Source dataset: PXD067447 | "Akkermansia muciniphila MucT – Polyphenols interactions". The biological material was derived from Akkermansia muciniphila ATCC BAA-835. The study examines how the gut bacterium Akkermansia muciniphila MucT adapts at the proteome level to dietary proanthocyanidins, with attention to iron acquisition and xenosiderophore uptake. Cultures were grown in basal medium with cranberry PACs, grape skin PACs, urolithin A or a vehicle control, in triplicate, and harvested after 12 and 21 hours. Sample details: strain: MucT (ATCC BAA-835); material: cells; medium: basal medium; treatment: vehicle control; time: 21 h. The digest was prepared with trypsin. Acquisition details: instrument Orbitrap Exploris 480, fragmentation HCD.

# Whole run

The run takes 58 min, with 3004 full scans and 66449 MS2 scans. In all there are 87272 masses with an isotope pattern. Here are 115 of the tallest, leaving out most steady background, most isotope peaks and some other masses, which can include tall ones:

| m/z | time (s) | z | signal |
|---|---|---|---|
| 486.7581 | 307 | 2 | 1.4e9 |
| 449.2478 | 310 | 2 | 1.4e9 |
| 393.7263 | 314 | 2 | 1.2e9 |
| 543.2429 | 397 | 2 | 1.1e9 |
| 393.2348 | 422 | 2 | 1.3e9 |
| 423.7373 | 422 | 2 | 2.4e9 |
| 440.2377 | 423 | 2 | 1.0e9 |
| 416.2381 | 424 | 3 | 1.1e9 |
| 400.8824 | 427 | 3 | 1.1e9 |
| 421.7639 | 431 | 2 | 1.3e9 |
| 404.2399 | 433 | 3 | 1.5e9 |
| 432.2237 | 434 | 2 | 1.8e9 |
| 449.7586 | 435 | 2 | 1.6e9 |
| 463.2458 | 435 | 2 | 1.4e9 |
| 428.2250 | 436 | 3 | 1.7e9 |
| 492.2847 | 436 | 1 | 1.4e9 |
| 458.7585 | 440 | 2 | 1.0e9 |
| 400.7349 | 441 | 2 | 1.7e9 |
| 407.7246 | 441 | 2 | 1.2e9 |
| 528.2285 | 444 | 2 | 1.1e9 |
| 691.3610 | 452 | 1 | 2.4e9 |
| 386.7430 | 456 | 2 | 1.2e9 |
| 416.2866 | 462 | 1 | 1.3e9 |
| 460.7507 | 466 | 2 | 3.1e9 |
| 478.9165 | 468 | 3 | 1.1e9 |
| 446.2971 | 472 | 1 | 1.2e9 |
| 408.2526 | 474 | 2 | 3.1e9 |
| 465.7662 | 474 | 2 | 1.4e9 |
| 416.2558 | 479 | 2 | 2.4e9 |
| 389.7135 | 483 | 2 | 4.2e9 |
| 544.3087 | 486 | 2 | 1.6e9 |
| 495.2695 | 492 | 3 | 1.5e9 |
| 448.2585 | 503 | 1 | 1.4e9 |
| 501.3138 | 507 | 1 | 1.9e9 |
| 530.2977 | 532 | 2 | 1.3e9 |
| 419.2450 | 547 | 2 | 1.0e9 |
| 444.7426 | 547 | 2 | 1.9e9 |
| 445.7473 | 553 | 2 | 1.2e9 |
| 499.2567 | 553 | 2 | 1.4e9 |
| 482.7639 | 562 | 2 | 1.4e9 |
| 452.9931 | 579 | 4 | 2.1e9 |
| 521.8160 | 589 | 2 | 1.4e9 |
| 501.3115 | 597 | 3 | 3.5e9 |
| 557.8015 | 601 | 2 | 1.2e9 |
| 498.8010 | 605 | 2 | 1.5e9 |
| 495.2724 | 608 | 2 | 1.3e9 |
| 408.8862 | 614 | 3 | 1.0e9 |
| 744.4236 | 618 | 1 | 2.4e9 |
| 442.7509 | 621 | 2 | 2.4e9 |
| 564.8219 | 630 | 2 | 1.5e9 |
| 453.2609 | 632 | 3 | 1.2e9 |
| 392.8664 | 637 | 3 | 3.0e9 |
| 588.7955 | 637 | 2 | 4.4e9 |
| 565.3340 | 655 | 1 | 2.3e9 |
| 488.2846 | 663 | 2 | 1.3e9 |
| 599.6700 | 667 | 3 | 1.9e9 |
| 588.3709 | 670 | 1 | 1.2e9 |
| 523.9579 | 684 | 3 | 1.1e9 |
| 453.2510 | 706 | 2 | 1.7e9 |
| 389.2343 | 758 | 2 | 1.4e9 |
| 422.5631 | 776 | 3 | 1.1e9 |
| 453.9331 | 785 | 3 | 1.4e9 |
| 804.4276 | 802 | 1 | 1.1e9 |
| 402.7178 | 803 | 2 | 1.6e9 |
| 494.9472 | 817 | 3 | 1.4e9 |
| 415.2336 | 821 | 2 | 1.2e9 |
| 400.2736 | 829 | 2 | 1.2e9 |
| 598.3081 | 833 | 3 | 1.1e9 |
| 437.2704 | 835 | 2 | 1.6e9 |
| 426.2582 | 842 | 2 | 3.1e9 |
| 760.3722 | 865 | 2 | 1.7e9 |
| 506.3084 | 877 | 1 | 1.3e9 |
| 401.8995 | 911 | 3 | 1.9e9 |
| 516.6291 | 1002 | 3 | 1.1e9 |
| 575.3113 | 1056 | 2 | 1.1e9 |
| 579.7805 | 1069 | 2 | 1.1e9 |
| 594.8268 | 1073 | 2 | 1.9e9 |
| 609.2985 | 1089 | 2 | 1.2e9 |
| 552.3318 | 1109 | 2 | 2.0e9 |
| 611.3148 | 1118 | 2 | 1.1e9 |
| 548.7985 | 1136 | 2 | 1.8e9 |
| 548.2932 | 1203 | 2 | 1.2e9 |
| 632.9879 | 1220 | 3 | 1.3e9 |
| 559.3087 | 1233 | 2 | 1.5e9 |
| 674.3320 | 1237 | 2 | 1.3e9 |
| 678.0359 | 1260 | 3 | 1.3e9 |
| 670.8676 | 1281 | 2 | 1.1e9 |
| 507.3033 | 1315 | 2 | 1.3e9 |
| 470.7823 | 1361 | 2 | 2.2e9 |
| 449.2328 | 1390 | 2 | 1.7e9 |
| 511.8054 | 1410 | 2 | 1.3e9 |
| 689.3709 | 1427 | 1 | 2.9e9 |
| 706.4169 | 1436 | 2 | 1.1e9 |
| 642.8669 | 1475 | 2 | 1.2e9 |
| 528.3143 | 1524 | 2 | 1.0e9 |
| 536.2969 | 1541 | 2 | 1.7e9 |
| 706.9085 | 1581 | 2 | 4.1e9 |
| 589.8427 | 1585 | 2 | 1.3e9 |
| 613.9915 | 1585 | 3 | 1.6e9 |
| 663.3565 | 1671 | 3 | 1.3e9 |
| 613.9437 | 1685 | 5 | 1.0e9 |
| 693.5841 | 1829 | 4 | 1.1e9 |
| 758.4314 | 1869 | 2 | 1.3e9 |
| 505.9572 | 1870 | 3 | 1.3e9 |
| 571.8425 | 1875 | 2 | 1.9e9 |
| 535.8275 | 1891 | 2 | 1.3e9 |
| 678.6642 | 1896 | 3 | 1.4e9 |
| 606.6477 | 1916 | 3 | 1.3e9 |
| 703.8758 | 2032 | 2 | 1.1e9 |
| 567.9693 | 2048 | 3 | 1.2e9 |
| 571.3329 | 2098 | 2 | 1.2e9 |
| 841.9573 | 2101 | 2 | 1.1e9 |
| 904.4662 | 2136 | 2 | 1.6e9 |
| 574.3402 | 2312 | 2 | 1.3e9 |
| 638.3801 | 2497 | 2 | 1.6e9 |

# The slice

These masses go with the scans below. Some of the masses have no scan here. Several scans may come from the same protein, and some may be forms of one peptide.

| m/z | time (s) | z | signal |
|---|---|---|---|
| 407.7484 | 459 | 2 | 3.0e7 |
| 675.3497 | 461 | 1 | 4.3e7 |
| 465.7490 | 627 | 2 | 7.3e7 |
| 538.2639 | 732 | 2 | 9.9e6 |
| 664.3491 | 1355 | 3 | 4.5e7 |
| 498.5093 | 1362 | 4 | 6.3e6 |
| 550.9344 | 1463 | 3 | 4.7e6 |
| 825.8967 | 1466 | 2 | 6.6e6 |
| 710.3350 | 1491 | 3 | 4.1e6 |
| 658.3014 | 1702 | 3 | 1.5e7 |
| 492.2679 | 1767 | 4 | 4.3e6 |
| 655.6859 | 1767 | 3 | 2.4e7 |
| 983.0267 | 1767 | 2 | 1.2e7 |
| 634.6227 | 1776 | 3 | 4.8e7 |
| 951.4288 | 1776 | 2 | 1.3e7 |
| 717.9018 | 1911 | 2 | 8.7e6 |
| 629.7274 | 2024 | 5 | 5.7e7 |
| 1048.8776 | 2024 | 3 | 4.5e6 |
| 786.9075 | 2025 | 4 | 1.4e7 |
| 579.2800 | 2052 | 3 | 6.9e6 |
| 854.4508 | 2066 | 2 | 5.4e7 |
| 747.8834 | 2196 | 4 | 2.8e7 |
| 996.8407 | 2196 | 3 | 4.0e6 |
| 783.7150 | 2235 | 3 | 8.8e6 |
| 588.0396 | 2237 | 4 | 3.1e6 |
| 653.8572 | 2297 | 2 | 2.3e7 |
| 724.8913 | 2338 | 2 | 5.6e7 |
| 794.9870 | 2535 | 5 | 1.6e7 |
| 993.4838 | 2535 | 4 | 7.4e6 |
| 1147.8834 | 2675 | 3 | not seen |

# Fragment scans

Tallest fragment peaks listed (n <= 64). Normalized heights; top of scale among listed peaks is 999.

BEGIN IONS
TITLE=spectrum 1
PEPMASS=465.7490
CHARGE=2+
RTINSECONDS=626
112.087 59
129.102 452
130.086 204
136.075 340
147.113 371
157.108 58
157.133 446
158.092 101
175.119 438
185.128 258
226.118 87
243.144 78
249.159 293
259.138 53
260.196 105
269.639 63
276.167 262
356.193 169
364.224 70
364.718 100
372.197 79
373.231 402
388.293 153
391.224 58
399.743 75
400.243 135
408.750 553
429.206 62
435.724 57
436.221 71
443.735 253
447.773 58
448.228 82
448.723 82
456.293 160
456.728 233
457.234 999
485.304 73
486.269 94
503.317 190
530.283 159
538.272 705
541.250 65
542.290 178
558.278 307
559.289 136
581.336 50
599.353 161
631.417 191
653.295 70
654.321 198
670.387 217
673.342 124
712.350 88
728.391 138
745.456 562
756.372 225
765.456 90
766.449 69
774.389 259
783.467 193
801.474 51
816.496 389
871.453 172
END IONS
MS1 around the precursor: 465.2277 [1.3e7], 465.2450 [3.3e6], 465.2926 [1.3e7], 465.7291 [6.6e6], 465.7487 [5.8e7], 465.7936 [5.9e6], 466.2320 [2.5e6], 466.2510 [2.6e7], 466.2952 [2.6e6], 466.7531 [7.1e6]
Likeliest peptide: RTNWPTR - very high
Annotated peaks: [(112.087, "R-NH3 immonium"), (157.108, "y_1-H2O"), (158.092, "y_1-NH3"), (175.119, "y_1"), (259.138, "y_2-NH3"), (276.167, "y_2"), (356.193, "y_3-NH3"), (372.197, "b_3"), (457.234, "prec-NH3 2+"), (530.283, "a_4"), (541.250, "b_4-NH3"), (558.278, "b_4"), (673.342, "y_5"), (756.372, "b_6"), (774.389, "y_6")]

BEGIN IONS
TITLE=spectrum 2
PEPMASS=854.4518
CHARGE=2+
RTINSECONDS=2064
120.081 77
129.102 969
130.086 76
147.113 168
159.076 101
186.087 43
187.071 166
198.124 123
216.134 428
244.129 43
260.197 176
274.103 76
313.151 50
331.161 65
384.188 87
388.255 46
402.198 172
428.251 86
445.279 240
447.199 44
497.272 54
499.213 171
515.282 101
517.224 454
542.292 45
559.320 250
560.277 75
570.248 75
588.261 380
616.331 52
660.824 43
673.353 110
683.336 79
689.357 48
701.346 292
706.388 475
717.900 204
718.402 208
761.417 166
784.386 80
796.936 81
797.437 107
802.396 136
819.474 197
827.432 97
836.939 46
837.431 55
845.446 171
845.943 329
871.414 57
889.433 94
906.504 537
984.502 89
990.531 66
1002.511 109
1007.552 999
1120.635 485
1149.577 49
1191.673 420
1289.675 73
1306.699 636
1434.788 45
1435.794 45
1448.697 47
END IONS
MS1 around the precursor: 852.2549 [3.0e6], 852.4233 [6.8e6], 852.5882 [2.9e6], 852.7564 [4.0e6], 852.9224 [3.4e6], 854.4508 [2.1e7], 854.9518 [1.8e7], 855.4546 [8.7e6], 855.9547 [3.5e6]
Likeliest peptide: DASKDALTSIFNGQIK - very high
Annotated peaks: [(120.081, "F immonium"), (129.102, "y_1-H2O"), (130.086, "y_1-NH3"), (147.113, "y_1"), (159.076, "a_2"), (186.087, "int GQ"), (187.071, "b_2"), (198.124, "int SK-H2O"), (216.134, "int SK"), (244.129, "int KD"), (260.197, "y_2"), (274.103, "b_3"), (313.151, "int SKD-H2O"), (331.161, "int SKD"), (384.188, "b_4-H2O"), (388.255, "y_3"), (402.198, "b_4"), (428.251, "y_4-NH3"), (445.279, "y_4"), (447.199, "int FNGQ"), (499.213, "b_5-H2O"), (517.224, "b_5"), (542.292, "y_5-NH3"), (559.320, "y_5"), (570.248, "b_6-H2O"), (588.261, "b_6"), (660.824, "b_13 2+"), (673.353, "a_7"), (683.336, "b_7-H2O"), (689.357, "y_6-NH3"), (701.346, "b_7"), (706.388, "y_6"), (717.900, "y_13 2+"), (718.402, "y_13 2+ 13C"), (761.417, "y_14 2+"), (784.386, "b_8-H2O"), (796.936, "y_15 2+"), (797.437, "y_15 2+ 13C"), (802.396, "b_8"), (819.474, "y_7"), (845.446, "prec-H2O 2+"), (845.943, "prec-NH3 2+"), (871.414, "b_9-H2O"), (889.433, "b_9"), (906.504, "y_8"), (984.502, "b_10-H2O"), (990.531, "y_9-NH3"), (1002.511, "b_10"), (1007.552, "y_9"), (1120.635, "y_10"), (1149.577, "b_11"), (1191.673, "y_11"), (1289.675, "y_12-NH3"), (1306.699, "y_12"), (1434.788, "y_13"), (1435.794, "y_13 13C"), (1448.697, "b_14")]

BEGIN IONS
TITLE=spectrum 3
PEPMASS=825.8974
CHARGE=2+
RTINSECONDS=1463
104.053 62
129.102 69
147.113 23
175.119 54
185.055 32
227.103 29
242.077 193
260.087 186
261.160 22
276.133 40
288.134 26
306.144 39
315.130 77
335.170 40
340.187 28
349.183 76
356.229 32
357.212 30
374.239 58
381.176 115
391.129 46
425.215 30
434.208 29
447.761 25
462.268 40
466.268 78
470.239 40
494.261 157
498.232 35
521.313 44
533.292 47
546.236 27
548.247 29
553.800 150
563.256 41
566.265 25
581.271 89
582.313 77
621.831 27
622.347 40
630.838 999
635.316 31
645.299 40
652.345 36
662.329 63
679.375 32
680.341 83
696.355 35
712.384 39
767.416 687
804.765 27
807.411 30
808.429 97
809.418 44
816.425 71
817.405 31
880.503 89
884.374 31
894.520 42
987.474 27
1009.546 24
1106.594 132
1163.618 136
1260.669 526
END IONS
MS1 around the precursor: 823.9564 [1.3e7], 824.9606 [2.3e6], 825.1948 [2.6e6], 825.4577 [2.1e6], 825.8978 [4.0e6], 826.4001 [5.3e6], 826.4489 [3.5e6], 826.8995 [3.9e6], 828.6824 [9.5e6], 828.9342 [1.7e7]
Likeliest peptide: DSGMPGPEIPHAISSR - very high
Annotated peaks: [(104.053, "M immonium"), (175.119, "y_1"), (185.055, "b_2-H2O"), (227.103, "int PE"), (242.077, "b_3-H2O"), (260.087, "b_3"), (340.187, "int PEI"), (349.183, "y_3"), (381.176, "int PGPE"), (391.129, "b_4"), (462.268, "y_4"), (494.261, "int PGPEI"), (553.800, "y_10 2+"), (582.313, "y_11 2+"), (621.831, "y_12-H2O 2+"), (630.838, "y_12 2+"), (696.355, "y_13 2+"), (767.416, "y_7"), (880.503, "y_8"), (884.374, "b_9"), (1009.546, "y_9"), (1106.594, "y_10"), (1163.618, "y_11"), (1260.669, "y_12")]

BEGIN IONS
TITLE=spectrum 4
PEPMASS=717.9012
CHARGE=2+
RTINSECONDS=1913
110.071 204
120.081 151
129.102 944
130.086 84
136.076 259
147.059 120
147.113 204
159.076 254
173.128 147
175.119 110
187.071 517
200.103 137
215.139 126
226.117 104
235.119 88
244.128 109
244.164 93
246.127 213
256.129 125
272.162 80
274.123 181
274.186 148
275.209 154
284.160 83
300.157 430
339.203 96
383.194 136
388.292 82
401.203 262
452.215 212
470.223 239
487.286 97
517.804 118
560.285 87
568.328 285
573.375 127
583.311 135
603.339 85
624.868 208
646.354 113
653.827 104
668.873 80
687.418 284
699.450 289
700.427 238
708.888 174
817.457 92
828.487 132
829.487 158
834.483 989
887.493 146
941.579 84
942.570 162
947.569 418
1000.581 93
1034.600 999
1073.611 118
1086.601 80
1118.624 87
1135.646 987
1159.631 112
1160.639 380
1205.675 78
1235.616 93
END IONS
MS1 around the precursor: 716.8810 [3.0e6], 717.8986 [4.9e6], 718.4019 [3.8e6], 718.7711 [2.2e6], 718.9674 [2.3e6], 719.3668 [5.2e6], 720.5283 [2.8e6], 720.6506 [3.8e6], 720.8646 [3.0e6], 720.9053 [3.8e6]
Likeliest peptide: DALTSIFNGQIKK - very high
Annotated peaks: [(120.081, "F immonium"), (129.102, "y_1-H2O"), (130.086, "y_1-NH3"), (147.113, "y_1"), (159.076, "a_2"), (187.071, "b_2"), (215.139, "int LT"), (272.162, "a_3"), (275.209, "y_2"), (300.157, "b_3"), (383.194, "b_4-H2O"), (388.292, "y_3"), (401.203, "b_4"), (470.223, "b_5-H2O"), (517.804, "y_9 2+"), (568.328, "y_10 2+"), (573.375, "y_5"), (583.311, "b_6-H2O"), (624.868, "y_11 2+"), (687.418, "y_6"), (817.457, "y_7-NH3"), (834.483, "y_7"), (947.569, "y_8"), (1034.600, "y_9"), (1118.624, "y_10-NH3"), (1135.646, "y_10")]

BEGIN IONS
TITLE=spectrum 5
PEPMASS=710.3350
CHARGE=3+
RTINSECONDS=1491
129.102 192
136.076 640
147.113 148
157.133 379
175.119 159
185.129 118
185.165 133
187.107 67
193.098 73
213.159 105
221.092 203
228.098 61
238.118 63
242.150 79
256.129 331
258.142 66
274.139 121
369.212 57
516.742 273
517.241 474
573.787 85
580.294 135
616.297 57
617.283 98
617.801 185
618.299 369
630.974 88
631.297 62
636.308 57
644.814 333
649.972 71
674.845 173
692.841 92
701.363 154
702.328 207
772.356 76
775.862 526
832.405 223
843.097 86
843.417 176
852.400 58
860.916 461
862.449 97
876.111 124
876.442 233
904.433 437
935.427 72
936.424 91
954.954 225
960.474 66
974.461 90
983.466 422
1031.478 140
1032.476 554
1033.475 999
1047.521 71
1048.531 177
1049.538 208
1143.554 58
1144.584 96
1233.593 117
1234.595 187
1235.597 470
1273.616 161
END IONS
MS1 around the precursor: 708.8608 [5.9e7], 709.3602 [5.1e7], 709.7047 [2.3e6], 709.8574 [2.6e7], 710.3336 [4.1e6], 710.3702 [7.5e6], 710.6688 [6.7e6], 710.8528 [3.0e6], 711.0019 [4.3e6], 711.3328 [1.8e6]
Likeliest peptide: YGTSGLFDEGSC(+71.04)HPYLRR - moderate
Annotated peaks: [(136.076, "Y immonium"), (175.119, "y_1"), (193.098, "a_2"), (221.092, "b_2"), (580.294, "y_9 2+"), (644.814, "y_10 2+"), (702.328, "y_11 2+"), (775.862, "y_12 2+"), (832.405, "y_13 2+"), (852.400, "y_14-NH3 2+"), (860.916, "y_14 2+"), (904.433, "y_15 2+"), (954.954, "y_16 2+"), (974.461, "y_17-H2O 2+"), (983.466, "y_17 2+")]

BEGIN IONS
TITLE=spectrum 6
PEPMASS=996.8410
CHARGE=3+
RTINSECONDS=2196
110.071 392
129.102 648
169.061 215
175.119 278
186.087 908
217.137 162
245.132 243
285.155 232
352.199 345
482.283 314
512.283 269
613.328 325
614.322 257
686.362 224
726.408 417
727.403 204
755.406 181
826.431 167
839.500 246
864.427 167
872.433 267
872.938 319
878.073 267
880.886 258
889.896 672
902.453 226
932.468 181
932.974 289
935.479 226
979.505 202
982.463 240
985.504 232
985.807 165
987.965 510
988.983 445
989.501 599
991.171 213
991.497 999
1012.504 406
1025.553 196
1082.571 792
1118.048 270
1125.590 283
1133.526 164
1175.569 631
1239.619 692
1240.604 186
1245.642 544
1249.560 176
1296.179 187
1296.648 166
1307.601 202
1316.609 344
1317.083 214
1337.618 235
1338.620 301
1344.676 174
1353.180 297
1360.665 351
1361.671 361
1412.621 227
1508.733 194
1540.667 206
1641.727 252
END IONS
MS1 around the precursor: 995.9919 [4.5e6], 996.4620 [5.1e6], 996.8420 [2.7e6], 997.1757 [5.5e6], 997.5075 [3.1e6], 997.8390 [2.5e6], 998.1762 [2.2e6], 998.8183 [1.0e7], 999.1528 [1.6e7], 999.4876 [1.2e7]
Likeliest peptide: GQVNLKDAADIKNNFDYGGEILMGHLR - very high
Annotated peaks: [(110.071, "H immonium"), (169.061, "b_2-NH3"), (175.119, "y_1"), (186.087, "b_2"), (285.155, "b_3"), (482.283, "y_4"), (512.283, "b_5"), (613.328, "y_5"), (614.322, "y_11-H2O 2+"), (726.408, "y_6"), (755.406, "b_7"), (839.500, "y_7"), (872.433, "b_16 2+"), (872.938, "b_16 2+ 13C"), (932.468, "y_16 2+"), (932.974, "y_16 2+ 13C"), (991.171, "prec-NH3 3+"), (1012.504, "b_10"), (1025.553, "y_9"), (1082.571, "y_10"), (1125.590, "b_11"), (1245.642, "y_11"), (1360.665, "y_12"), (1361.671, "y_12 13C")]

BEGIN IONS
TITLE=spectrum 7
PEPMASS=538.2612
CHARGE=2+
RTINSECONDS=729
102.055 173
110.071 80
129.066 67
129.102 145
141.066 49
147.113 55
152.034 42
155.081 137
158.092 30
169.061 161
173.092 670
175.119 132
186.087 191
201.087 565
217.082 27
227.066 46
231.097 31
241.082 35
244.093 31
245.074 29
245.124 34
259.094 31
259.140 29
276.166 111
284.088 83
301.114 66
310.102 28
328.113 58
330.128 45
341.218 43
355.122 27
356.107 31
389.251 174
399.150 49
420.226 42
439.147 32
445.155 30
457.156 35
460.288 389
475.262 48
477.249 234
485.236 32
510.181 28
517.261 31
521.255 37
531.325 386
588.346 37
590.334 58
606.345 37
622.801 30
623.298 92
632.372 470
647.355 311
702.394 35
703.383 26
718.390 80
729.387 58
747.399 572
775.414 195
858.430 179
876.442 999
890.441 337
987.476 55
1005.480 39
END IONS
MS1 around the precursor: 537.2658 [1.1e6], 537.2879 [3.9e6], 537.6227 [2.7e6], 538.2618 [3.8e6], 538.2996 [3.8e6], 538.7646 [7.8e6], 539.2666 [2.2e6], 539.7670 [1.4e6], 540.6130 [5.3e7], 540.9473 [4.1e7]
Likeliest peptide: GQDGAGIGC(+71.04)VK - moderate
Annotated peaks: [(129.102, "y_1-H2O"), (147.113, "y_1"), (158.092, "a_2"), (169.061, "b_2-NH3"), (186.087, "b_2"), (244.093, "int DGA"), (284.088, "b_3-NH3"), (301.114, "b_3"), (420.226, "y_3"), (477.249, "y_4"), (590.334, "y_5"), (647.355, "y_6"), (718.390, "y_7"), (775.414, "y_8"), (890.441, "y_9")]

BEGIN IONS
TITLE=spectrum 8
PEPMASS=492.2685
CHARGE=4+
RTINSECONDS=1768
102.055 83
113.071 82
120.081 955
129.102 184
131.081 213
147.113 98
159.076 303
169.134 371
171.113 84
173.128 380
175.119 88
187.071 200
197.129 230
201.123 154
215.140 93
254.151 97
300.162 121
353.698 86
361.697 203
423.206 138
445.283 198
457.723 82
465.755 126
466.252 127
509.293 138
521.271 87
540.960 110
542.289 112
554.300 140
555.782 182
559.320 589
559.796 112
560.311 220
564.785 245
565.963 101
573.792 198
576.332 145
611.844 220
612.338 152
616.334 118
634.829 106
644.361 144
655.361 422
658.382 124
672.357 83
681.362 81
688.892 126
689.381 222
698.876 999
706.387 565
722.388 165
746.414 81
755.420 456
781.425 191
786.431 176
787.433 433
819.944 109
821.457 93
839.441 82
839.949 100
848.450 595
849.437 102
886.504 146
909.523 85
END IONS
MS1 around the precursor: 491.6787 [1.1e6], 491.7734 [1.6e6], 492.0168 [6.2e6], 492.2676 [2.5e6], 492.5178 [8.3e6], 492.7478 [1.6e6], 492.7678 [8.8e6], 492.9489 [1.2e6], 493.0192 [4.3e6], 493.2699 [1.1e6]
Likeliest peptide: TRDASKDALTSIFNGQIK selected as M+1 - high
Annotated peaks: [(120.081, "F immonium"), (129.102, "y_1-H2O"), (147.113, "y_1"), (353.698, "y_6 2+"), (423.206, "b_8 2+"), (521.271, "b_10-H2O 2+"), (542.289, "y_5-NH3"), (559.320, "y_5"), (564.785, "b_11-H2O 2+"), (573.792, "b_11 2+"), (706.387, "y_6")]

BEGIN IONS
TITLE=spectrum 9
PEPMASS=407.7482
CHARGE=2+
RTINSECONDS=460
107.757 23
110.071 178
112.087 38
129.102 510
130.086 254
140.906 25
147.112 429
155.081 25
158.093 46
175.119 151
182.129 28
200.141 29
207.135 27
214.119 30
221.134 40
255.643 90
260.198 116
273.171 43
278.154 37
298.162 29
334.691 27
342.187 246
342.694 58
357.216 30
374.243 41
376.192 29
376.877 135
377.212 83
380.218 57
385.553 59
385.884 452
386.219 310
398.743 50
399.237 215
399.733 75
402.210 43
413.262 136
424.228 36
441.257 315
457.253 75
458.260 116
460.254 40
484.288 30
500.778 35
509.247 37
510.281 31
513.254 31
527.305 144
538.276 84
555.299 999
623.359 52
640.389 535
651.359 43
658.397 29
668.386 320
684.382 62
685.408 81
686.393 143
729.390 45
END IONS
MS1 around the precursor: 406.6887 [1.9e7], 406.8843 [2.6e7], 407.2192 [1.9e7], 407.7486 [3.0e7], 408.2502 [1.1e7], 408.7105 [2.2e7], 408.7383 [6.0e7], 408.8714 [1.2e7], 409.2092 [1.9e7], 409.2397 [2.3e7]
Likeliest peptide: RGQVNLK - high
Annotated peaks: [(112.087, "R-NH3 immonium"), (129.102, "y_1-H2O"), (130.086, "y_1-NH3"), (147.112, "y_1"), (214.119, "int VN"), (221.134, "b_4 2+"), (260.198, "y_2"), (278.154, "b_5 2+"), (334.691, "b_6 2+"), (342.187, "b_3"), (357.216, "y_3-NH3"), (374.243, "y_3"), (398.743, "prec-H2O 2+"), (399.237, "prec-NH3 2+"), (413.262, "a_4"), (424.228, "b_4-NH3"), (441.257, "b_4"), (527.305, "a_5"), (538.276, "b_5-NH3"), (555.299, "b_5"), (640.389, "a_6"), (651.359, "b_6-NH3"), (658.397, "y_6"), (668.386, "b_6")]

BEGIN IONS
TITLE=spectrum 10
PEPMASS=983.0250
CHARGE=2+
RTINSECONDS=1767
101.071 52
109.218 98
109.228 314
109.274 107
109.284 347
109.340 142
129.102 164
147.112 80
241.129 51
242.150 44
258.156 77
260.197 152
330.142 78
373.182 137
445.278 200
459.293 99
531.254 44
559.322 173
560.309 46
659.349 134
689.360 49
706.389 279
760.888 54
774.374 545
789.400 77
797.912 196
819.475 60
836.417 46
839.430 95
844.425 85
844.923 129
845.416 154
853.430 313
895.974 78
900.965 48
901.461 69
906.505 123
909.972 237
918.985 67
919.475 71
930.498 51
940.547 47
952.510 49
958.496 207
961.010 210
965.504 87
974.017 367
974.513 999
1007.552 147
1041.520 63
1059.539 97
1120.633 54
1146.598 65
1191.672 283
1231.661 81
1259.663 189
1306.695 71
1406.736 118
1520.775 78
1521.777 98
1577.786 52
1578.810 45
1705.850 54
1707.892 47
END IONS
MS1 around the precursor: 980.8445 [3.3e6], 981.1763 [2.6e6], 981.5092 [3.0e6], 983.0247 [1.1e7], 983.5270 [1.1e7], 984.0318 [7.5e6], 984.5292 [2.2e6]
Against scan 2, the neutral mass is about 257.15 Da heavier. The peaks in common include scan 2's y_5, y_6, y_7, y_8, y_9, y_10, y_11 and y_12. Shifted by that mass: scan 2's b_3 to 531.254 (b_5 here), b_4 to 659.349 (b_6 here), b_5 to 774.374 (b_7 here), b_6 to 845.416 (b_8 here), b_7 to 958.496 (b_9 here).
Likeliest peptide: TRDASKDALTSIFNGQIK - very high
Annotated peaks: [(101.071, "Q immonium"), (129.102, "y_1-H2O"), (147.112, "y_1"), (241.129, "b_2-NH3"), (242.150, "int QI"), (258.156, "b_2"), (260.197, "y_2"), (373.182, "b_3"), (445.278, "y_4"), (531.254, "b_5"), (559.322, "y_5"), (659.349, "b_6"), (689.360, "y_6-NH3"), (706.389, "y_6"), (760.888, "b_14 2+"), (774.374, "b_7"), (789.400, "b_15 2+"), (819.475, "y_7"), (844.425, "b_16-H2O 2+"), (844.923, "b_16-NH3 2+"), (845.416, "b_8"), (853.430, "b_16 2+"), (900.965, "b_17-H2O 2+"), (901.461, "b_17-NH3 2+"), (906.505, "y_8"), (909.972, "b_17 2+"), (930.498, "a_9"), (958.496, "b_9"), (974.017, "prec-H2O 2+"), (974.513, "prec-NH3 2+"), (1007.552, "y_9"), (1041.520, "b_10-H2O"), (1059.539, "b_10"), (1120.633, "y_10"), (1191.672, "y_11"), (1231.661, "a_12"), (1259.663, "b_12"), (1306.695, "y_12"), (1406.736, "b_13"), (1520.775, "b_14"), (1521.777, "b_14 13C"), (1577.786, "b_15"), (1705.850, "b_16"), (1707.892, "y_16")]

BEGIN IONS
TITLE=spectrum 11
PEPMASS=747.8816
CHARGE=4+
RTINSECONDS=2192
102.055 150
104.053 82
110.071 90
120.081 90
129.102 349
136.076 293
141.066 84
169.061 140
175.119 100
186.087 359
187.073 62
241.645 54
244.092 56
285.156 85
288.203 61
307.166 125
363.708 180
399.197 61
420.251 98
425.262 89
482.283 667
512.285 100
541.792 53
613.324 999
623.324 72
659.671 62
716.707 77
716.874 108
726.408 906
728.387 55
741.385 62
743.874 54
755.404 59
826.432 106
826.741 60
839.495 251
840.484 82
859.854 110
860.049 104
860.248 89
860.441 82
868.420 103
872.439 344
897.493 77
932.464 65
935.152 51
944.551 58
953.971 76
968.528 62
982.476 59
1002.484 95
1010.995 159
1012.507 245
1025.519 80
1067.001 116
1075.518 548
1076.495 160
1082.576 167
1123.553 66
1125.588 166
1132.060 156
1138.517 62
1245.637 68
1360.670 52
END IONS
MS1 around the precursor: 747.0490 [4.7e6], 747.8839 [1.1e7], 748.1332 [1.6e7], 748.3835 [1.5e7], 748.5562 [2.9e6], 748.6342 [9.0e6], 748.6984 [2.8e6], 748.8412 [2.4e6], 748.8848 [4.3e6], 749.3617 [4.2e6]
The same neutral mass as scan 6, in a different charge state and at about the same time. Shared peaks include that scan's y_4, y_5, y_6, y_7, y_10, y_11, y_12 and y_16 2+.
Likeliest peptide: GQVNLKDAADIKNNFDYGGEILMGHLR - very high
Annotated peaks: [(102.055, "E immonium"), (104.053, "M immonium"), (110.071, "H immonium"), (120.081, "F immonium"), (136.076, "Y immonium"), (169.061, "b_2-NH3"), (175.119, "y_1"), (186.087, "b_2"), (187.073, "int DA"), (241.645, "y_4 2+"), (244.092, "int GGE"), (285.156, "b_3"), (288.203, "y_2"), (307.166, "y_5 2+"), (363.708, "y_6 2+"), (399.197, "b_4"), (420.251, "y_7 2+"), (425.262, "y_3"), (482.283, "y_4"), (512.285, "b_5"), (541.792, "y_10 2+"), (613.324, "y_5"), (623.324, "y_11 2+"), (659.671, "y_17 3+"), (726.408, "y_6"), (741.385, "b_14 2+"), (755.404, "b_7"), (826.432, "b_8"), (839.495, "y_7"), (868.420, "y_15 2+"), (872.439, "b_16 2+"), (932.464, "y_16 2+"), (935.152, "y_25 3+"), (953.971, "b_17 2+"), (968.528, "y_8"), (982.476, "b_18 2+"), (1002.484, "b_19-NH3 2+"), (1010.995, "b_19 2+"), (1012.507, "b_10"), (1067.001, "b_20-NH3 2+"), (1075.518, "b_20 2+"), (1082.576, "y_10"), (1123.553, "b_21-NH3 2+"), (1125.588, "b_11"), (1132.060, "b_21 2+"), (1245.637, "y_11"), (1360.670, "y_12")]

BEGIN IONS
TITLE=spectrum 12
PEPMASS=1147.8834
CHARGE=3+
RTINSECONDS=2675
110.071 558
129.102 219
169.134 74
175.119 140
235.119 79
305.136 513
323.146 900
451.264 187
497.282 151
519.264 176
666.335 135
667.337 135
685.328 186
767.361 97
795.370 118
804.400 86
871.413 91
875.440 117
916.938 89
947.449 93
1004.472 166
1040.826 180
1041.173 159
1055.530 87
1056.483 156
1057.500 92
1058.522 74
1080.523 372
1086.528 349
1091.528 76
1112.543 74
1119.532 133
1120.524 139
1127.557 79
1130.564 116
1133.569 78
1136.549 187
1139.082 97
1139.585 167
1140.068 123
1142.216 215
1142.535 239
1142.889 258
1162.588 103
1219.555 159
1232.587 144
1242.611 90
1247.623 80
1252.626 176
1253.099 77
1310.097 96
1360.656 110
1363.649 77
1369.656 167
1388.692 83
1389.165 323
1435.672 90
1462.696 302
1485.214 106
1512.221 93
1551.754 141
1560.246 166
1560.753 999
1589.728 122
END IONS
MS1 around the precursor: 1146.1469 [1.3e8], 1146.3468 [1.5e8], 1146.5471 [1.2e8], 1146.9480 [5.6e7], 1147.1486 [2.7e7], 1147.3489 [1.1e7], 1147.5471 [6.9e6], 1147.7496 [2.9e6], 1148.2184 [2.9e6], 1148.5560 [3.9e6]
Likeliest peptide: GQHPVFGTDTQTVLEEIGYHLDEAHTDLYR - high
Annotated peaks: [(110.071, "H immonium"), (175.119, "y_1"), (305.136, "b_3-H2O"), (323.146, "b_3"), (451.264, "y_3"), (519.264, "b_5"), (666.335, "b_6"), (667.337, "y_5"), (685.328, "y_11 2+"), (795.370, "y_13 2+"), (804.400, "y_6"), (875.440, "y_7"), (1004.472, "y_8"), (1142.216, "prec-NH3 3+"), (1232.587, "y_10"), (1369.656, "y_11"), (1551.754, "y_27-NH3 2+"), (1560.246, "y_27 2+"), (1589.728, "y_13")]

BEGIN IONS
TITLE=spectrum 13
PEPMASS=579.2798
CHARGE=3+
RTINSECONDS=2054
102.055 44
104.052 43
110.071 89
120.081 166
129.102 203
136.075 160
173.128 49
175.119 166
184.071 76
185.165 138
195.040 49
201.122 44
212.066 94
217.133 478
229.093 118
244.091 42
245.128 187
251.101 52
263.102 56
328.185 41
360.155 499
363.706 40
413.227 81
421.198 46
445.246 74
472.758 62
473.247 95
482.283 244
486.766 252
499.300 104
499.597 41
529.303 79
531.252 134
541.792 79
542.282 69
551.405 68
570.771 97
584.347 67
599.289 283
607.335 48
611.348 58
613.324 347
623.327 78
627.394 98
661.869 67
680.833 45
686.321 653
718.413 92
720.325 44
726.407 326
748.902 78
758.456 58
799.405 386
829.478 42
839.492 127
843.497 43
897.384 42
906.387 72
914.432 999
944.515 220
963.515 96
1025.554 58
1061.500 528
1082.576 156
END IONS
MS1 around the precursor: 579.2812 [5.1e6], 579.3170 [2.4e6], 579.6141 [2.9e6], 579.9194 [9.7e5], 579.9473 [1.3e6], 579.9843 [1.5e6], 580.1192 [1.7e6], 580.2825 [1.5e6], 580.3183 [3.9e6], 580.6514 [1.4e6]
Relative to scan 11, this peptide measures about 1252.68 Da lighter. Shared peaks include scan 11's y_4, y_5, y_6, y_6 2+, y_7, y_10, y_10 2+ and y_11 2+.
Likeliest peptide: NNFDYGGEILMGHLR - very high
Annotated peaks: [(102.055, "E immonium"), (104.052, "M immonium"), (110.071, "H immonium"), (120.081, "F immonium"), (136.075, "Y immonium"), (175.119, "y_1"), (212.066, "b_2-NH3"), (229.093, "b_2"), (244.091, "int GGE"), (363.706, "y_6 2+"), (482.283, "y_4"), (541.792, "y_10 2+"), (613.324, "y_5"), (623.327, "y_11 2+"), (680.833, "y_12 2+"), (726.407, "y_6"), (839.492, "y_7"), (1025.554, "y_9"), (1082.576, "y_10")]

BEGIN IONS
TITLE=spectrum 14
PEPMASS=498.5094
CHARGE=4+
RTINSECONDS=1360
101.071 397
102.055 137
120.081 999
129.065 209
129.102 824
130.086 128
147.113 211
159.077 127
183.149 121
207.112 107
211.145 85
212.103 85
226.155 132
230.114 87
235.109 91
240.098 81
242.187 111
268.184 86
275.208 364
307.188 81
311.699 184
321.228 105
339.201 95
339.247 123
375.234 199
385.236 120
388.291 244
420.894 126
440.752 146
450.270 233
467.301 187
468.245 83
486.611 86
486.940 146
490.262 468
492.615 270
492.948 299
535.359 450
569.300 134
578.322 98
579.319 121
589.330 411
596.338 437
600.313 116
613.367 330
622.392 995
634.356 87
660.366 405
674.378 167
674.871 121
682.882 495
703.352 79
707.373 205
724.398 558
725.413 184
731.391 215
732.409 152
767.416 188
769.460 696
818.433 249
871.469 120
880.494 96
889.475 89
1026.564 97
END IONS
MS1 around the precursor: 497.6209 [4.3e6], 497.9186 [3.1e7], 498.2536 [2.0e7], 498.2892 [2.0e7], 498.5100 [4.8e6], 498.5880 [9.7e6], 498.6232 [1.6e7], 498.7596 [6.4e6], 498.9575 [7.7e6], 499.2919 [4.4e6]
Against scan 3, the neutral mass is about 340.23 Da heavier. Shared peaks include scan 3's y_7 and y_8. Shifted by that mass: that scan's b_3 to 600.313 (b_6 here).
Likeliest peptide: ALRDSGMPGPEIPHAISSR - low
Annotated peaks: [(102.055, "E immonium"), (420.894, "y_12 3+"), (440.752, "y_8 2+"), (600.313, "b_6"), (767.416, "y_7"), (880.494, "y_8")]
Probably co-isolated: KPLQEQFSFIKK (3+, m/z 498.29): y_1 147.113, b_2 226.155, y_2 275.208, y_3 388.291, b_4 467.301, y_4 535.359, b_5 596.338, y_5 622.392, b_6 724.398, y_6 769.460, b_7 871.469, y_8 1026.564

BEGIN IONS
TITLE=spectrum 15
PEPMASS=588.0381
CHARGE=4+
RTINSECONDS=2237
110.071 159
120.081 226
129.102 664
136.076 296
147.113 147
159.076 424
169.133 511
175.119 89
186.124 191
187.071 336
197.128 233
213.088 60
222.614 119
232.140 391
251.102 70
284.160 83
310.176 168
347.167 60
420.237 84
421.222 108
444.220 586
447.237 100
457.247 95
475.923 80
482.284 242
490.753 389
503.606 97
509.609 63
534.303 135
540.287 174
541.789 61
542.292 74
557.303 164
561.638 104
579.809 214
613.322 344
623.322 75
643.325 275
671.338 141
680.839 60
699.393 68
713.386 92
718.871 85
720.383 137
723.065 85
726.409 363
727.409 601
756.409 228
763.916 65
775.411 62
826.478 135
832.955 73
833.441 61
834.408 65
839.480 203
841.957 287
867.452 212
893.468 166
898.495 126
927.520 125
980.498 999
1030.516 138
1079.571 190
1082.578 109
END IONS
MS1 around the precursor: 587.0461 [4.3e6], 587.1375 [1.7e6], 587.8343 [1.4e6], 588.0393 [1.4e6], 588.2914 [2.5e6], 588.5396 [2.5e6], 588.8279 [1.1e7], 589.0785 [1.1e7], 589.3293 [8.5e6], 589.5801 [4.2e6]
Compared with scan 13, the neutral mass is about 613.31 Da heavier. Shared peaks include that scan's y_4, y_5, y_6, y_7, y_10, y_10 2+, y_11 2+ and y_12 2+.
Likeliest peptide: DAADIKNNFDYGGEILMGHLR - high
Annotated peaks: [(110.071, "H immonium"), (120.081, "F immonium"), (136.076, "Y immonium"), (159.076, "a_2"), (175.119, "y_1"), (187.071, "b_2"), (482.284, "y_4"), (541.789, "y_10 2+"), (542.292, "y_10 2+ 13C"), (613.322, "y_5"), (623.322, "y_11 2+"), (680.839, "y_12 2+"), (726.409, "y_6"), (839.480, "y_7"), (980.498, "y_17-NH3 2+"), (1082.578, "y_10")]

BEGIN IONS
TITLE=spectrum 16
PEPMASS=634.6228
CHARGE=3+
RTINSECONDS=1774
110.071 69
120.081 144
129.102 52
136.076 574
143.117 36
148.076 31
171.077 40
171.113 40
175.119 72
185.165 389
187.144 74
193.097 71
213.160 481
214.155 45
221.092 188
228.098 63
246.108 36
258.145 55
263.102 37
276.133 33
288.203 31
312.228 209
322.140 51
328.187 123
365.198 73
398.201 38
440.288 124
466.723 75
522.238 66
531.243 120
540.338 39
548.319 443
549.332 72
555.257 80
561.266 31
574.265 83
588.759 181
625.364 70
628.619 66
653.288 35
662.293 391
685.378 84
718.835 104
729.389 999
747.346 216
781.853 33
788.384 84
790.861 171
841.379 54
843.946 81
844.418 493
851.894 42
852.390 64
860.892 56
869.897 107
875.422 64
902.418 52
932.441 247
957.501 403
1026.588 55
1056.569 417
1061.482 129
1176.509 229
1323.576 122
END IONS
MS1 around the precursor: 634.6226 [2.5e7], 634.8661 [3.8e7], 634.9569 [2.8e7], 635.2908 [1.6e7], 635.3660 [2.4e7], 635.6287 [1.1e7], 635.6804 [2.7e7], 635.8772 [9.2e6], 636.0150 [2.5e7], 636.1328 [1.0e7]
Likeliest peptide: YGTSGLFDEGSCHPYLR - very high
Annotated peaks: [(110.071, "H immonium"), (120.081, "F immonium"), (136.076, "Y immonium"), (143.117, "int GL-CO"), (171.113, "int GL"), (175.119, "y_1"), (193.097, "a_2"), (221.092, "b_2"), (228.098, "int GTS-H2O"), (246.108, "int GTS"), (258.145, "int SGL"), (263.102, "int FD"), (288.203, "y_2"), (322.140, "b_3"), (466.723, "y_8 2+"), (522.238, "y_9-H2O 2+"), (531.243, "y_9 2+"), (548.319, "y_4"), (561.266, "b_6-H2O"), (588.759, "y_10 2+"), (628.619, "prec-H2O 3+"), (653.288, "y_11-H2O 2+"), (662.293, "y_11 2+"), (685.378, "y_5"), (718.835, "y_12 2+"), (747.346, "y_13 2+"), (781.853, "y_14-H2O 2+"), (788.384, "y_6"), (790.861, "y_14 2+"), (841.379, "b_8"), (860.892, "y_16-H2O 2+"), (869.897, "y_16 2+"), (875.422, "y_7"), (932.441, "y_8"), (1061.482, "y_9"), (1176.509, "y_10"), (1323.576, "y_11")]

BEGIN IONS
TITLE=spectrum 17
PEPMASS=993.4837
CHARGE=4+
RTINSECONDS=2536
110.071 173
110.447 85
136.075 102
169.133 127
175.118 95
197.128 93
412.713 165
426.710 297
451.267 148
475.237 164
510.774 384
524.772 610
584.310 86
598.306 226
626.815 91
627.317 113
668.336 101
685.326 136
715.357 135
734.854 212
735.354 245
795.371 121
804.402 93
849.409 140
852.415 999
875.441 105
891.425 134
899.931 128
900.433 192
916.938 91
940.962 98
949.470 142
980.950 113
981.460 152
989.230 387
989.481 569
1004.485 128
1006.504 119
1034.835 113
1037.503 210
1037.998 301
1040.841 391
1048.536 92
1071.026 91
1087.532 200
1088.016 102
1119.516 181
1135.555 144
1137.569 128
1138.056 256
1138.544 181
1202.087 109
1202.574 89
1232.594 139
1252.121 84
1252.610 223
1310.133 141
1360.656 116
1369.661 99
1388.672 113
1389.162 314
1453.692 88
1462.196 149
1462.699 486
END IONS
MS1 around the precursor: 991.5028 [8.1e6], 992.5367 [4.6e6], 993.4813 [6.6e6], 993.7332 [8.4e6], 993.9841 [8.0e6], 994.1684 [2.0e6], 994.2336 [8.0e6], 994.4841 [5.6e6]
Against scan 12, the neutral mass is about 529.28 Da heavier. Recurring here: that scan's y_3, y_6, y_7, y_8, y_10, y_11, y_11 2+ and y_13 2+. Shifted by that mass: scan 12's b_3 to 852.415 (b_7 here), b_5 to 1048.536 (b_9 here).
Likeliest peptide: MIERGQHPVFGTDTQTVLEEIGYHLDEAHTDLYR - very high
Annotated peaks: [(110.071, "H immonium"), (136.075, "Y immonium"), (169.133, "int PV-CO"), (175.118, "y_1"), (197.128, "int PV"), (426.710, "b_7 2+"), (451.267, "y_3"), (475.237, "b_8 2+"), (524.772, "b_9 2+"), (598.306, "b_10 2+"), (626.815, "b_11 2+"), (627.317, "b_11 2+ 13C"), (668.336, "b_12-H2O 2+"), (685.326, "y_11 2+"), (715.357, "b_6"), (734.854, "b_13 2+"), (735.354, "b_13 2+ 13C"), (795.371, "y_13 2+"), (804.402, "y_6"), (849.409, "b_15 2+"), (852.415, "b_7"), (875.441, "y_7"), (891.425, "b_16-NH3 2+"), (899.931, "b_16 2+"), (900.433, "b_16 2+ 13C"), (940.962, "b_17-NH3 2+"), (949.470, "b_8"), (980.950, "y_16 2+"), (981.460, "y_16 2+ 13C"), (989.230, "prec-NH3 4+"), (989.481, "prec-NH3 4+ 13C"), (1004.485, "y_8"), (1037.503, "y_17 2+"), (1037.998, "y_17 2+ 13C"), (1048.536, "b_9"), (1119.516, "y_9"), (1137.569, "y_19 2+"), (1232.594, "y_10"), (1252.121, "y_21 2+"), (1252.610, "b_11"), (1369.661, "y_11"), (1388.672, "y_24 2+"), (1389.162, "y_24 2+ 13C"), (1453.692, "y_25-NH3 2+"), (1462.196, "y_25 2+"), (1462.699, "y_25 2+ 13C")]

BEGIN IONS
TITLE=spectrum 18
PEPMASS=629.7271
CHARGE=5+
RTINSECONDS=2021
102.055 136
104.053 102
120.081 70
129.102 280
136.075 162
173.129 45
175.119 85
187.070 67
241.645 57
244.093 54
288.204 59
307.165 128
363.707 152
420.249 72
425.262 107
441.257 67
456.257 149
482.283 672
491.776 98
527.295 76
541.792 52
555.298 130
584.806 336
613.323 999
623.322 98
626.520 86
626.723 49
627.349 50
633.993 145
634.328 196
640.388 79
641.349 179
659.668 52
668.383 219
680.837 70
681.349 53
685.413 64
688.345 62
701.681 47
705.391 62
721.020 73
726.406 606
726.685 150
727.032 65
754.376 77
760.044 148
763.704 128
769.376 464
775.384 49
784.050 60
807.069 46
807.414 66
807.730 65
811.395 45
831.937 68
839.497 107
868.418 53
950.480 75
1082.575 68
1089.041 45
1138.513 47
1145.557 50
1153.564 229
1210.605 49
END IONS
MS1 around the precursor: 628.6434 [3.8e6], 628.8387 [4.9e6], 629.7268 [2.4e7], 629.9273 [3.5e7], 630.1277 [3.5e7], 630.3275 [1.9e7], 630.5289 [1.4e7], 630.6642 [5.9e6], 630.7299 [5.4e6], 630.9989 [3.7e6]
Compared with scan 6, the neutral mass is about 156.10 Da heavier. Recurring here: that scan's y_1, y_4, y_5, y_6, y_7 and y_10. Shifted by that mass, divided by the ion's charge: that scan's b_3 to 441.257 (b_4 here), b_5 to 668.383 (b_6 here), b_16 2+ to 950.480 (b_17 2+ here).
Likeliest peptide: RGQVNLKDAADIKNNFDYGGEILMGHLR - very high
Annotated peaks: [(102.055, "E immonium"), (104.053, "M immonium"), (120.081, "F immonium"), (136.075, "Y immonium"), (175.119, "y_1"), (187.070, "int DA"), (241.645, "y_4 2+"), (244.093, "int GGE"), (288.204, "y_2"), (307.165, "y_5 2+"), (363.707, "y_6 2+"), (420.249, "y_7 2+"), (425.262, "y_3"), (441.257, "b_4"), (456.257, "b_8 2+"), (482.283, "y_4"), (491.776, "b_9 2+"), (527.295, "b_10 2+"), (541.792, "y_10 2+"), (555.298, "b_5"), (584.806, "b_11 2+"), (613.323, "y_5"), (623.322, "y_11 2+"), (633.993, "b_17 3+"), (634.328, "b_17 3+ 13C"), (640.388, "a_6"), (641.349, "b_12 2+"), (659.668, "y_17 3+"), (668.383, "b_6"), (680.837, "y_12 2+"), (688.345, "b_18 3+"), (705.391, "b_13 2+"), (726.406, "y_6"), (754.376, "y_13 2+"), (769.376, "b_21 3+"), (807.069, "b_22 3+"), (811.395, "y_14 2+"), (839.497, "y_7"), (868.418, "y_15 2+"), (950.480, "b_17 2+"), (1082.575, "y_10"), (1089.041, "b_20 2+"), (1153.564, "b_21 2+")]

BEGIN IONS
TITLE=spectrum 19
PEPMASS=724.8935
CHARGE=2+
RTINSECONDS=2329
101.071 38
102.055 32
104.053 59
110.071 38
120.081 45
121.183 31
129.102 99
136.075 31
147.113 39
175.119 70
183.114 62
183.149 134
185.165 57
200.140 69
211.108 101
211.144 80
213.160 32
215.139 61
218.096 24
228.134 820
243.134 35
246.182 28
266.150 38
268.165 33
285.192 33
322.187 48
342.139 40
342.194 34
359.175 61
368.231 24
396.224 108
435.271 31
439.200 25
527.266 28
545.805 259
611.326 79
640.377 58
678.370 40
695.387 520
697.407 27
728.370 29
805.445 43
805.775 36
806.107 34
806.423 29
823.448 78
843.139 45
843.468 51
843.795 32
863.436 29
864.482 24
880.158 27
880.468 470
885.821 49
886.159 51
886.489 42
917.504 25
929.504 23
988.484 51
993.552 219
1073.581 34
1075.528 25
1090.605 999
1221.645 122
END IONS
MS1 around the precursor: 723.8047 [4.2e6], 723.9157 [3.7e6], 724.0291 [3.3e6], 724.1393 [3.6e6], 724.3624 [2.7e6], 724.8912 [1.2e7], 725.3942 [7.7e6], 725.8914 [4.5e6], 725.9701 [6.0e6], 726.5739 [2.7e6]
Likeliest peptide: LNMPLGQPYLFR - very high
Annotated peaks: [(101.071, "Q immonium"), (104.053, "M immonium"), (120.081, "F immonium"), (136.075, "Y immonium"), (175.119, "y_1"), (183.149, "int PL-CO"), (200.140, "a_2"), (211.108, "b_2-NH3"), (211.144, "int PL"), (228.134, "b_2"), (268.165, "int PLG"), (322.187, "y_2"), (359.175, "b_3"), (396.224, "int PLGQ"), (435.271, "y_3"), (439.200, "b_4-NH3"), (545.805, "y_9 2+"), (611.326, "y_10 2+"), (695.387, "y_5"), (806.423, "y_6-NH3"), (823.448, "y_6"), (863.436, "y_7-NH3"), (880.468, "y_7"), (993.552, "y_8"), (1073.581, "y_9-NH3"), (1090.605, "y_9"), (1221.645, "y_10")]

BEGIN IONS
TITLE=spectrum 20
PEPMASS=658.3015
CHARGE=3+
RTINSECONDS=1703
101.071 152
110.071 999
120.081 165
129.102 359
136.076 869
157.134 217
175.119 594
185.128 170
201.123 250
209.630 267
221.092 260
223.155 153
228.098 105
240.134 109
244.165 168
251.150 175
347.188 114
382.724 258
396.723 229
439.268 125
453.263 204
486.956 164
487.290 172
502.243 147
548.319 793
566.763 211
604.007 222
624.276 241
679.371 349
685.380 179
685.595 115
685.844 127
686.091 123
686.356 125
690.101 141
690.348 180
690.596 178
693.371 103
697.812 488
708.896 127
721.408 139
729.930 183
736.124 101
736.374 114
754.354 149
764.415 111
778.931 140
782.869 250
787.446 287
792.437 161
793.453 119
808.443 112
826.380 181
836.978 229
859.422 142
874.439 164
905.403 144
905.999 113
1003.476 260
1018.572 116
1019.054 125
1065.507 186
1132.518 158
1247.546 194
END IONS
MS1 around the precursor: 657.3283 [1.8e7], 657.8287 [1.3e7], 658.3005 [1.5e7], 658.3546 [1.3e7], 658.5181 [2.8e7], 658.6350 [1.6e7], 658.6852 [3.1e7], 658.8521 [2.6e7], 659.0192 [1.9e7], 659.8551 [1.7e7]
Against scan 16, the neutral mass is about 71.04 Da heavier. Recurring here: that scan's b_2, y_1, y_4 and y_5. Shifted by that mass, divided by the ion's charge: scan 16's y_6 to 859.422, y_8 to 1003.476, y_8 2+ to 502.243, y_9 to 1132.518, y_9 2+ to 566.763.
Likeliest peptide: YGTSGLFDEGSC(+71.04)HPYLR - high
Annotated peaks: [(110.071, "H immonium"), (120.081, "F immonium"), (136.076, "Y immonium"), (175.119, "y_1"), (221.092, "b_2"), (502.243, "y_8 2+"), (548.319, "y_4"), (566.763, "y_9 2+"), (624.276, "y_10 2+"), (685.380, "y_5"), (697.812, "y_11 2+"), (754.354, "y_12 2+"), (782.869, "y_13 2+"), (826.380, "y_14 2+"), (859.422, "y_6"), (1003.476, "y_8"), (1132.518, "y_9"), (1247.546, "y_10")]

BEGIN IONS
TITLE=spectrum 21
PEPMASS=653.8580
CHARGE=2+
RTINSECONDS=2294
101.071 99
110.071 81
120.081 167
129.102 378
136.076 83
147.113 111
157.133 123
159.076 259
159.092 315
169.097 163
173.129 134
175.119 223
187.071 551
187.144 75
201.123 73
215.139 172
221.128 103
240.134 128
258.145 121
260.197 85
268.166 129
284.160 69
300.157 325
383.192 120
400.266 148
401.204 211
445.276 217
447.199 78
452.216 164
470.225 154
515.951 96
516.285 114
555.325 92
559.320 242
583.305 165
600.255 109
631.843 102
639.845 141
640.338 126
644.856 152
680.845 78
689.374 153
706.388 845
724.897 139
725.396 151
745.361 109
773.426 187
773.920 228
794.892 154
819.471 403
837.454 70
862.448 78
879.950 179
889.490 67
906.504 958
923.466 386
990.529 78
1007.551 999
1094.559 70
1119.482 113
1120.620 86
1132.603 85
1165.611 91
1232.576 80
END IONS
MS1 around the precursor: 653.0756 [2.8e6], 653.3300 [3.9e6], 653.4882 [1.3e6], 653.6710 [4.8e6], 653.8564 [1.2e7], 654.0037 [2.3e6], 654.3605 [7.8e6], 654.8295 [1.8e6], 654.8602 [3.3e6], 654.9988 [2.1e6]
Relative to scan 4, this peptide measures about 128.09 Da lighter. The peaks in common include that scan's b_2, b_3, b_4 and y_1. Shifted by that mass: scan 4's y_6 to 559.320 (y_5 here), y_7 to 706.388 (y_6 here), y_8 to 819.471 (y_7 here), y_9 to 906.504 (y_8 here), y_10 to 1007.551 (y_9 here).
Likeliest peptide: DALTSIFNGQIK - high
Annotated peaks: [(101.071, "Q immonium"), (120.081, "F immonium"), (129.102, "y_1-H2O"), (147.113, "y_1"), (159.076, "a_2"), (173.129, "int SI-CO"), (187.071, "b_2"), (187.144, "int LT-CO"), (201.123, "int SI"), (215.139, "int LT"), (260.197, "y_2"), (300.157, "b_3"), (383.192, "b_4-H2O"), (401.204, "b_4"), (445.276, "y_4"), (447.199, "int FNGQ"), (470.225, "b_5-H2O"), (559.320, "y_5"), (583.305, "b_6-H2O"), (706.388, "y_6"), (819.471, "y_7"), (906.504, "y_8"), (990.529, "y_9-NH3"), (1007.551, "y_9")]

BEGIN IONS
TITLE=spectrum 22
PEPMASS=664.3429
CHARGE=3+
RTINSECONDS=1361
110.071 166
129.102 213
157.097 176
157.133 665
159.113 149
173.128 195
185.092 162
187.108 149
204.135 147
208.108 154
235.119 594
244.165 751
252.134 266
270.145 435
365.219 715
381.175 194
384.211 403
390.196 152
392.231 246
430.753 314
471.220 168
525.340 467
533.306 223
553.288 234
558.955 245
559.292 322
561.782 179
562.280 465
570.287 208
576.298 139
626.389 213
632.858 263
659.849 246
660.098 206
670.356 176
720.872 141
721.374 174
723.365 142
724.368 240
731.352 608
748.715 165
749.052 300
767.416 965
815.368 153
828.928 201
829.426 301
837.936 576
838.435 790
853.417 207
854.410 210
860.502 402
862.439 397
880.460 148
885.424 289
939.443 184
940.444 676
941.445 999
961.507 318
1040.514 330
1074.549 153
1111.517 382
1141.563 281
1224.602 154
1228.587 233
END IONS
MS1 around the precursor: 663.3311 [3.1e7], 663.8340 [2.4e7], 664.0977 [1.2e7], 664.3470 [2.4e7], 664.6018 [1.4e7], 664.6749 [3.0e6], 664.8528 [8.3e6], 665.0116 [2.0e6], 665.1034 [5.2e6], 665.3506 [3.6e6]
Relative to scan 3, this peptide measures about 340.23 Da heavier. Recurring here: that scan's y_7. Shifted by that mass: that scan's b_4 to 731.352 (b_7 here), b_9 to 1224.602 (b_12 here).
Likeliest peptide: ALRDSGMPGPEIPHAISSR - high
Annotated peaks: [(110.071, "H immonium"), (157.133, "a_2"), (252.134, "int PGP"), (381.175, "int PGPE"), (384.211, "y_7 2+"), (533.306, "y_5"), (670.356, "y_6"), (731.352, "b_7"), (767.416, "y_7"), (885.424, "b_9"), (1111.517, "b_11"), (1224.602, "b_12")]
Probably co-isolated: VSTVSEFSVADGK (2+, m/z 663.33): b_2 187.108, y_2 204.135, y_4 390.196, y_6 576.298, y_7 723.365, y_9 939.443

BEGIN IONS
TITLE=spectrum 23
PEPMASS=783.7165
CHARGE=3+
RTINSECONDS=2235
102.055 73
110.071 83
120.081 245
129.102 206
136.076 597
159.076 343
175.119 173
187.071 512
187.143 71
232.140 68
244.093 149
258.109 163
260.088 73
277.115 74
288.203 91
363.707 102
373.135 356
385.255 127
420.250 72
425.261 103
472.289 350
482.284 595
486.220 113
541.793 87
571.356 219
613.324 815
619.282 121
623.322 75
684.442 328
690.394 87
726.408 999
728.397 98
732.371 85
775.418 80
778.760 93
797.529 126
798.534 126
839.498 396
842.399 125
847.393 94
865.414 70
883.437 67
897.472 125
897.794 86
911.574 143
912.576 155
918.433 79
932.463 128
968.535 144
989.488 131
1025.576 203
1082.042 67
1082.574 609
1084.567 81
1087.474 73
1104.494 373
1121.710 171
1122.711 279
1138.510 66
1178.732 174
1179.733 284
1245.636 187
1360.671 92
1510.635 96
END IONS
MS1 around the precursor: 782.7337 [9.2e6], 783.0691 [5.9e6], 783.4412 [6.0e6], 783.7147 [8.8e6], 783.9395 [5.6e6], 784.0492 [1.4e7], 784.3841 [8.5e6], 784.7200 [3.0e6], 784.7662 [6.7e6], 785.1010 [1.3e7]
The same neutral mass as scan 15, in a different charge state and at about the same time. Shared peaks include scan 15's y_1, y_4, y_5, y_6, y_7, y_10, y_10 2+ and y_11 2+.
Likeliest peptide: DAADIKNNFDYGGEILMGHLR - very high
Annotated peaks: [(102.055, "E immonium"), (110.071, "H immonium"), (120.081, "F immonium"), (136.076, "Y immonium"), (159.076, "a_2"), (175.119, "y_1"), (187.071, "b_2"), (244.093, "int GGE"), (258.109, "b_3"), (288.203, "y_2"), (363.707, "y_6 2+"), (373.135, "b_4"), (420.250, "y_7 2+"), (425.261, "y_3"), (482.284, "y_4"), (486.220, "b_5"), (541.793, "y_10 2+"), (613.324, "y_5"), (623.322, "y_11 2+"), (726.408, "y_6"), (839.498, "y_7"), (842.399, "b_8"), (932.463, "y_16 2+"), (968.535, "y_8"), (1082.042, "y_19 2+"), (1082.574, "y_10"), (1087.474, "b_10-NH3"), (1104.494, "b_10"), (1245.636, "y_11"), (1360.671, "y_12"), (1510.635, "b_14")]
Probably co-isolated: SGDQGPLNIIVSPLR (2+, m/z 783.44): b_3 260.088, y_3 385.255, y_4 472.289, y_5 571.356, y_6 684.442, y_7 797.529, y_10 1121.710, y_11 1178.732

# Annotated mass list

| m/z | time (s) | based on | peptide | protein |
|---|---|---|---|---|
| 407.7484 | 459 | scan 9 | RGQVNLK | Glutamine amidotransferase class-II (B2UNI4) |
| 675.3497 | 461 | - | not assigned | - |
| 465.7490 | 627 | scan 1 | RTNWPTR | Glutamine amidotransferase class-II (B2UNI4) |
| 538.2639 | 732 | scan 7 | GQDGAGIGC(+71.04)VK (uncertain) | Glutamine amidotransferase class-II (B2UNI4), if the peptide is right |
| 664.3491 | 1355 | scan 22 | ALRDSGMPGPEIPHAISSR | Glutamine amidotransferase class-II (B2UNI4) |
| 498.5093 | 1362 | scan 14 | ALRDSGMPGPEIPHAISSR (uncertain) | Glutamine amidotransferase class-II (B2UNI4), if the peptide is right |
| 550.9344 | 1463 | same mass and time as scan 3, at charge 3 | DSGMPGPEIPHAISSR | Glutamine amidotransferase class-II (B2UNI4) |
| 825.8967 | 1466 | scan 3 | DSGMPGPEIPHAISSR | Glutamine amidotransferase class-II (B2UNI4) |
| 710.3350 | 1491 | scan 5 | YGTSGLFDEGSC(+71.04)HPYLRR (uncertain) | Glutamine amidotransferase class-II (B2UNI4), if the peptide is right |
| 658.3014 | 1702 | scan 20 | YGTSGLFDEGSC(+71.04)HPYLR | Glutamine amidotransferase class-II (B2UNI4) |
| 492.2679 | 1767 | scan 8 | TRDASKDALTSIFNGQIK selected as M+1 | Glutamine amidotransferase class-II (B2UNI4) |
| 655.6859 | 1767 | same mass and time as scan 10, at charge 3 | TRDASKDALTSIFNGQIK | Glutamine amidotransferase class-II (B2UNI4) |
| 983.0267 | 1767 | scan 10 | TRDASKDALTSIFNGQIK | Glutamine amidotransferase class-II (B2UNI4) |
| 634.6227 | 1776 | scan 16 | YGTSGLFDEGSCHPYLR | Glutamine amidotransferase class-II (B2UNI4) |
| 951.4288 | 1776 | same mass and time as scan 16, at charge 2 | YGTSGLFDEGSCHPYLR | Glutamine amidotransferase class-II (B2UNI4) |
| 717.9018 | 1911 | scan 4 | DALTSIFNGQIKK | Glutamine amidotransferase class-II (B2UNI4) |
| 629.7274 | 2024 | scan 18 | RGQVNLKDAADIKNNFDYGGEILMGHLR | Glutamine amidotransferase class-II (B2UNI4) |
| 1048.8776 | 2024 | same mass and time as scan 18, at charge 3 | RGQVNLKDAADIKNNFDYGGEILMGHLR | Glutamine amidotransferase class-II (B2UNI4) |
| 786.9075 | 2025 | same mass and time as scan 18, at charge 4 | RGQVNLKDAADIKNNFDYGGEILMGHLR | Glutamine amidotransferase class-II (B2UNI4) |
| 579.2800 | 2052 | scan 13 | NNFDYGGEILMGHLR | Glutamine amidotransferase class-II (B2UNI4) |
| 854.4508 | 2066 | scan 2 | DASKDALTSIFNGQIK | Glutamine amidotransferase class-II (B2UNI4) |
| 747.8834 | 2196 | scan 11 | GQVNLKDAADIKNNFDYGGEILMGHLR | Glutamine amidotransferase class-II (B2UNI4) |
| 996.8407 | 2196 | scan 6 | GQVNLKDAADIKNNFDYGGEILMGHLR | Glutamine amidotransferase class-II (B2UNI4) |
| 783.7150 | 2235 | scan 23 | DAADIKNNFDYGGEILMGHLR | Glutamine amidotransferase class-II (B2UNI4) |
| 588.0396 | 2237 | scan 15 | DAADIKNNFDYGGEILMGHLR | Glutamine amidotransferase class-II (B2UNI4) |
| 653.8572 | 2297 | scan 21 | DALTSIFNGQIK | Glutamine amidotransferase class-II (B2UNI4) |
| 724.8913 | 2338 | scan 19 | LNMPLGQPYLFR | Glutamine amidotransferase class-II (B2UNI4) |
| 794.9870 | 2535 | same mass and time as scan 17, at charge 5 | MIERGQHPVFGTDTQTVLEEIGYHLDEAHTDLYR | Glutamine amidotransferase class-II (B2UNI4) |
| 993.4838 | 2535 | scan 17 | MIERGQHPVFGTDTQTVLEEIGYHLDEAHTDLYR | Glutamine amidotransferase class-II (B2UNI4) |
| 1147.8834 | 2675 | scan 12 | GQHPVFGTDTQTVLEEIGYHLDEAHTDLYR | Glutamine amidotransferase class-II (B2UNI4) |

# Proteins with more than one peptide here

- Scans 1, 2, 3, 4, 6, 8, 9, 10, 11, 12, 13, 15, 16, 17, 18, 19, 20, 21, 22 and 23: 16 peptides of Glutamine amidotransferase class-II (Amuc_0458, B2UNI4). These scans cover residues 59-89, 96-147 and 167-219 of its 639 residues. Scans 5, 7 and 14 may belong here too.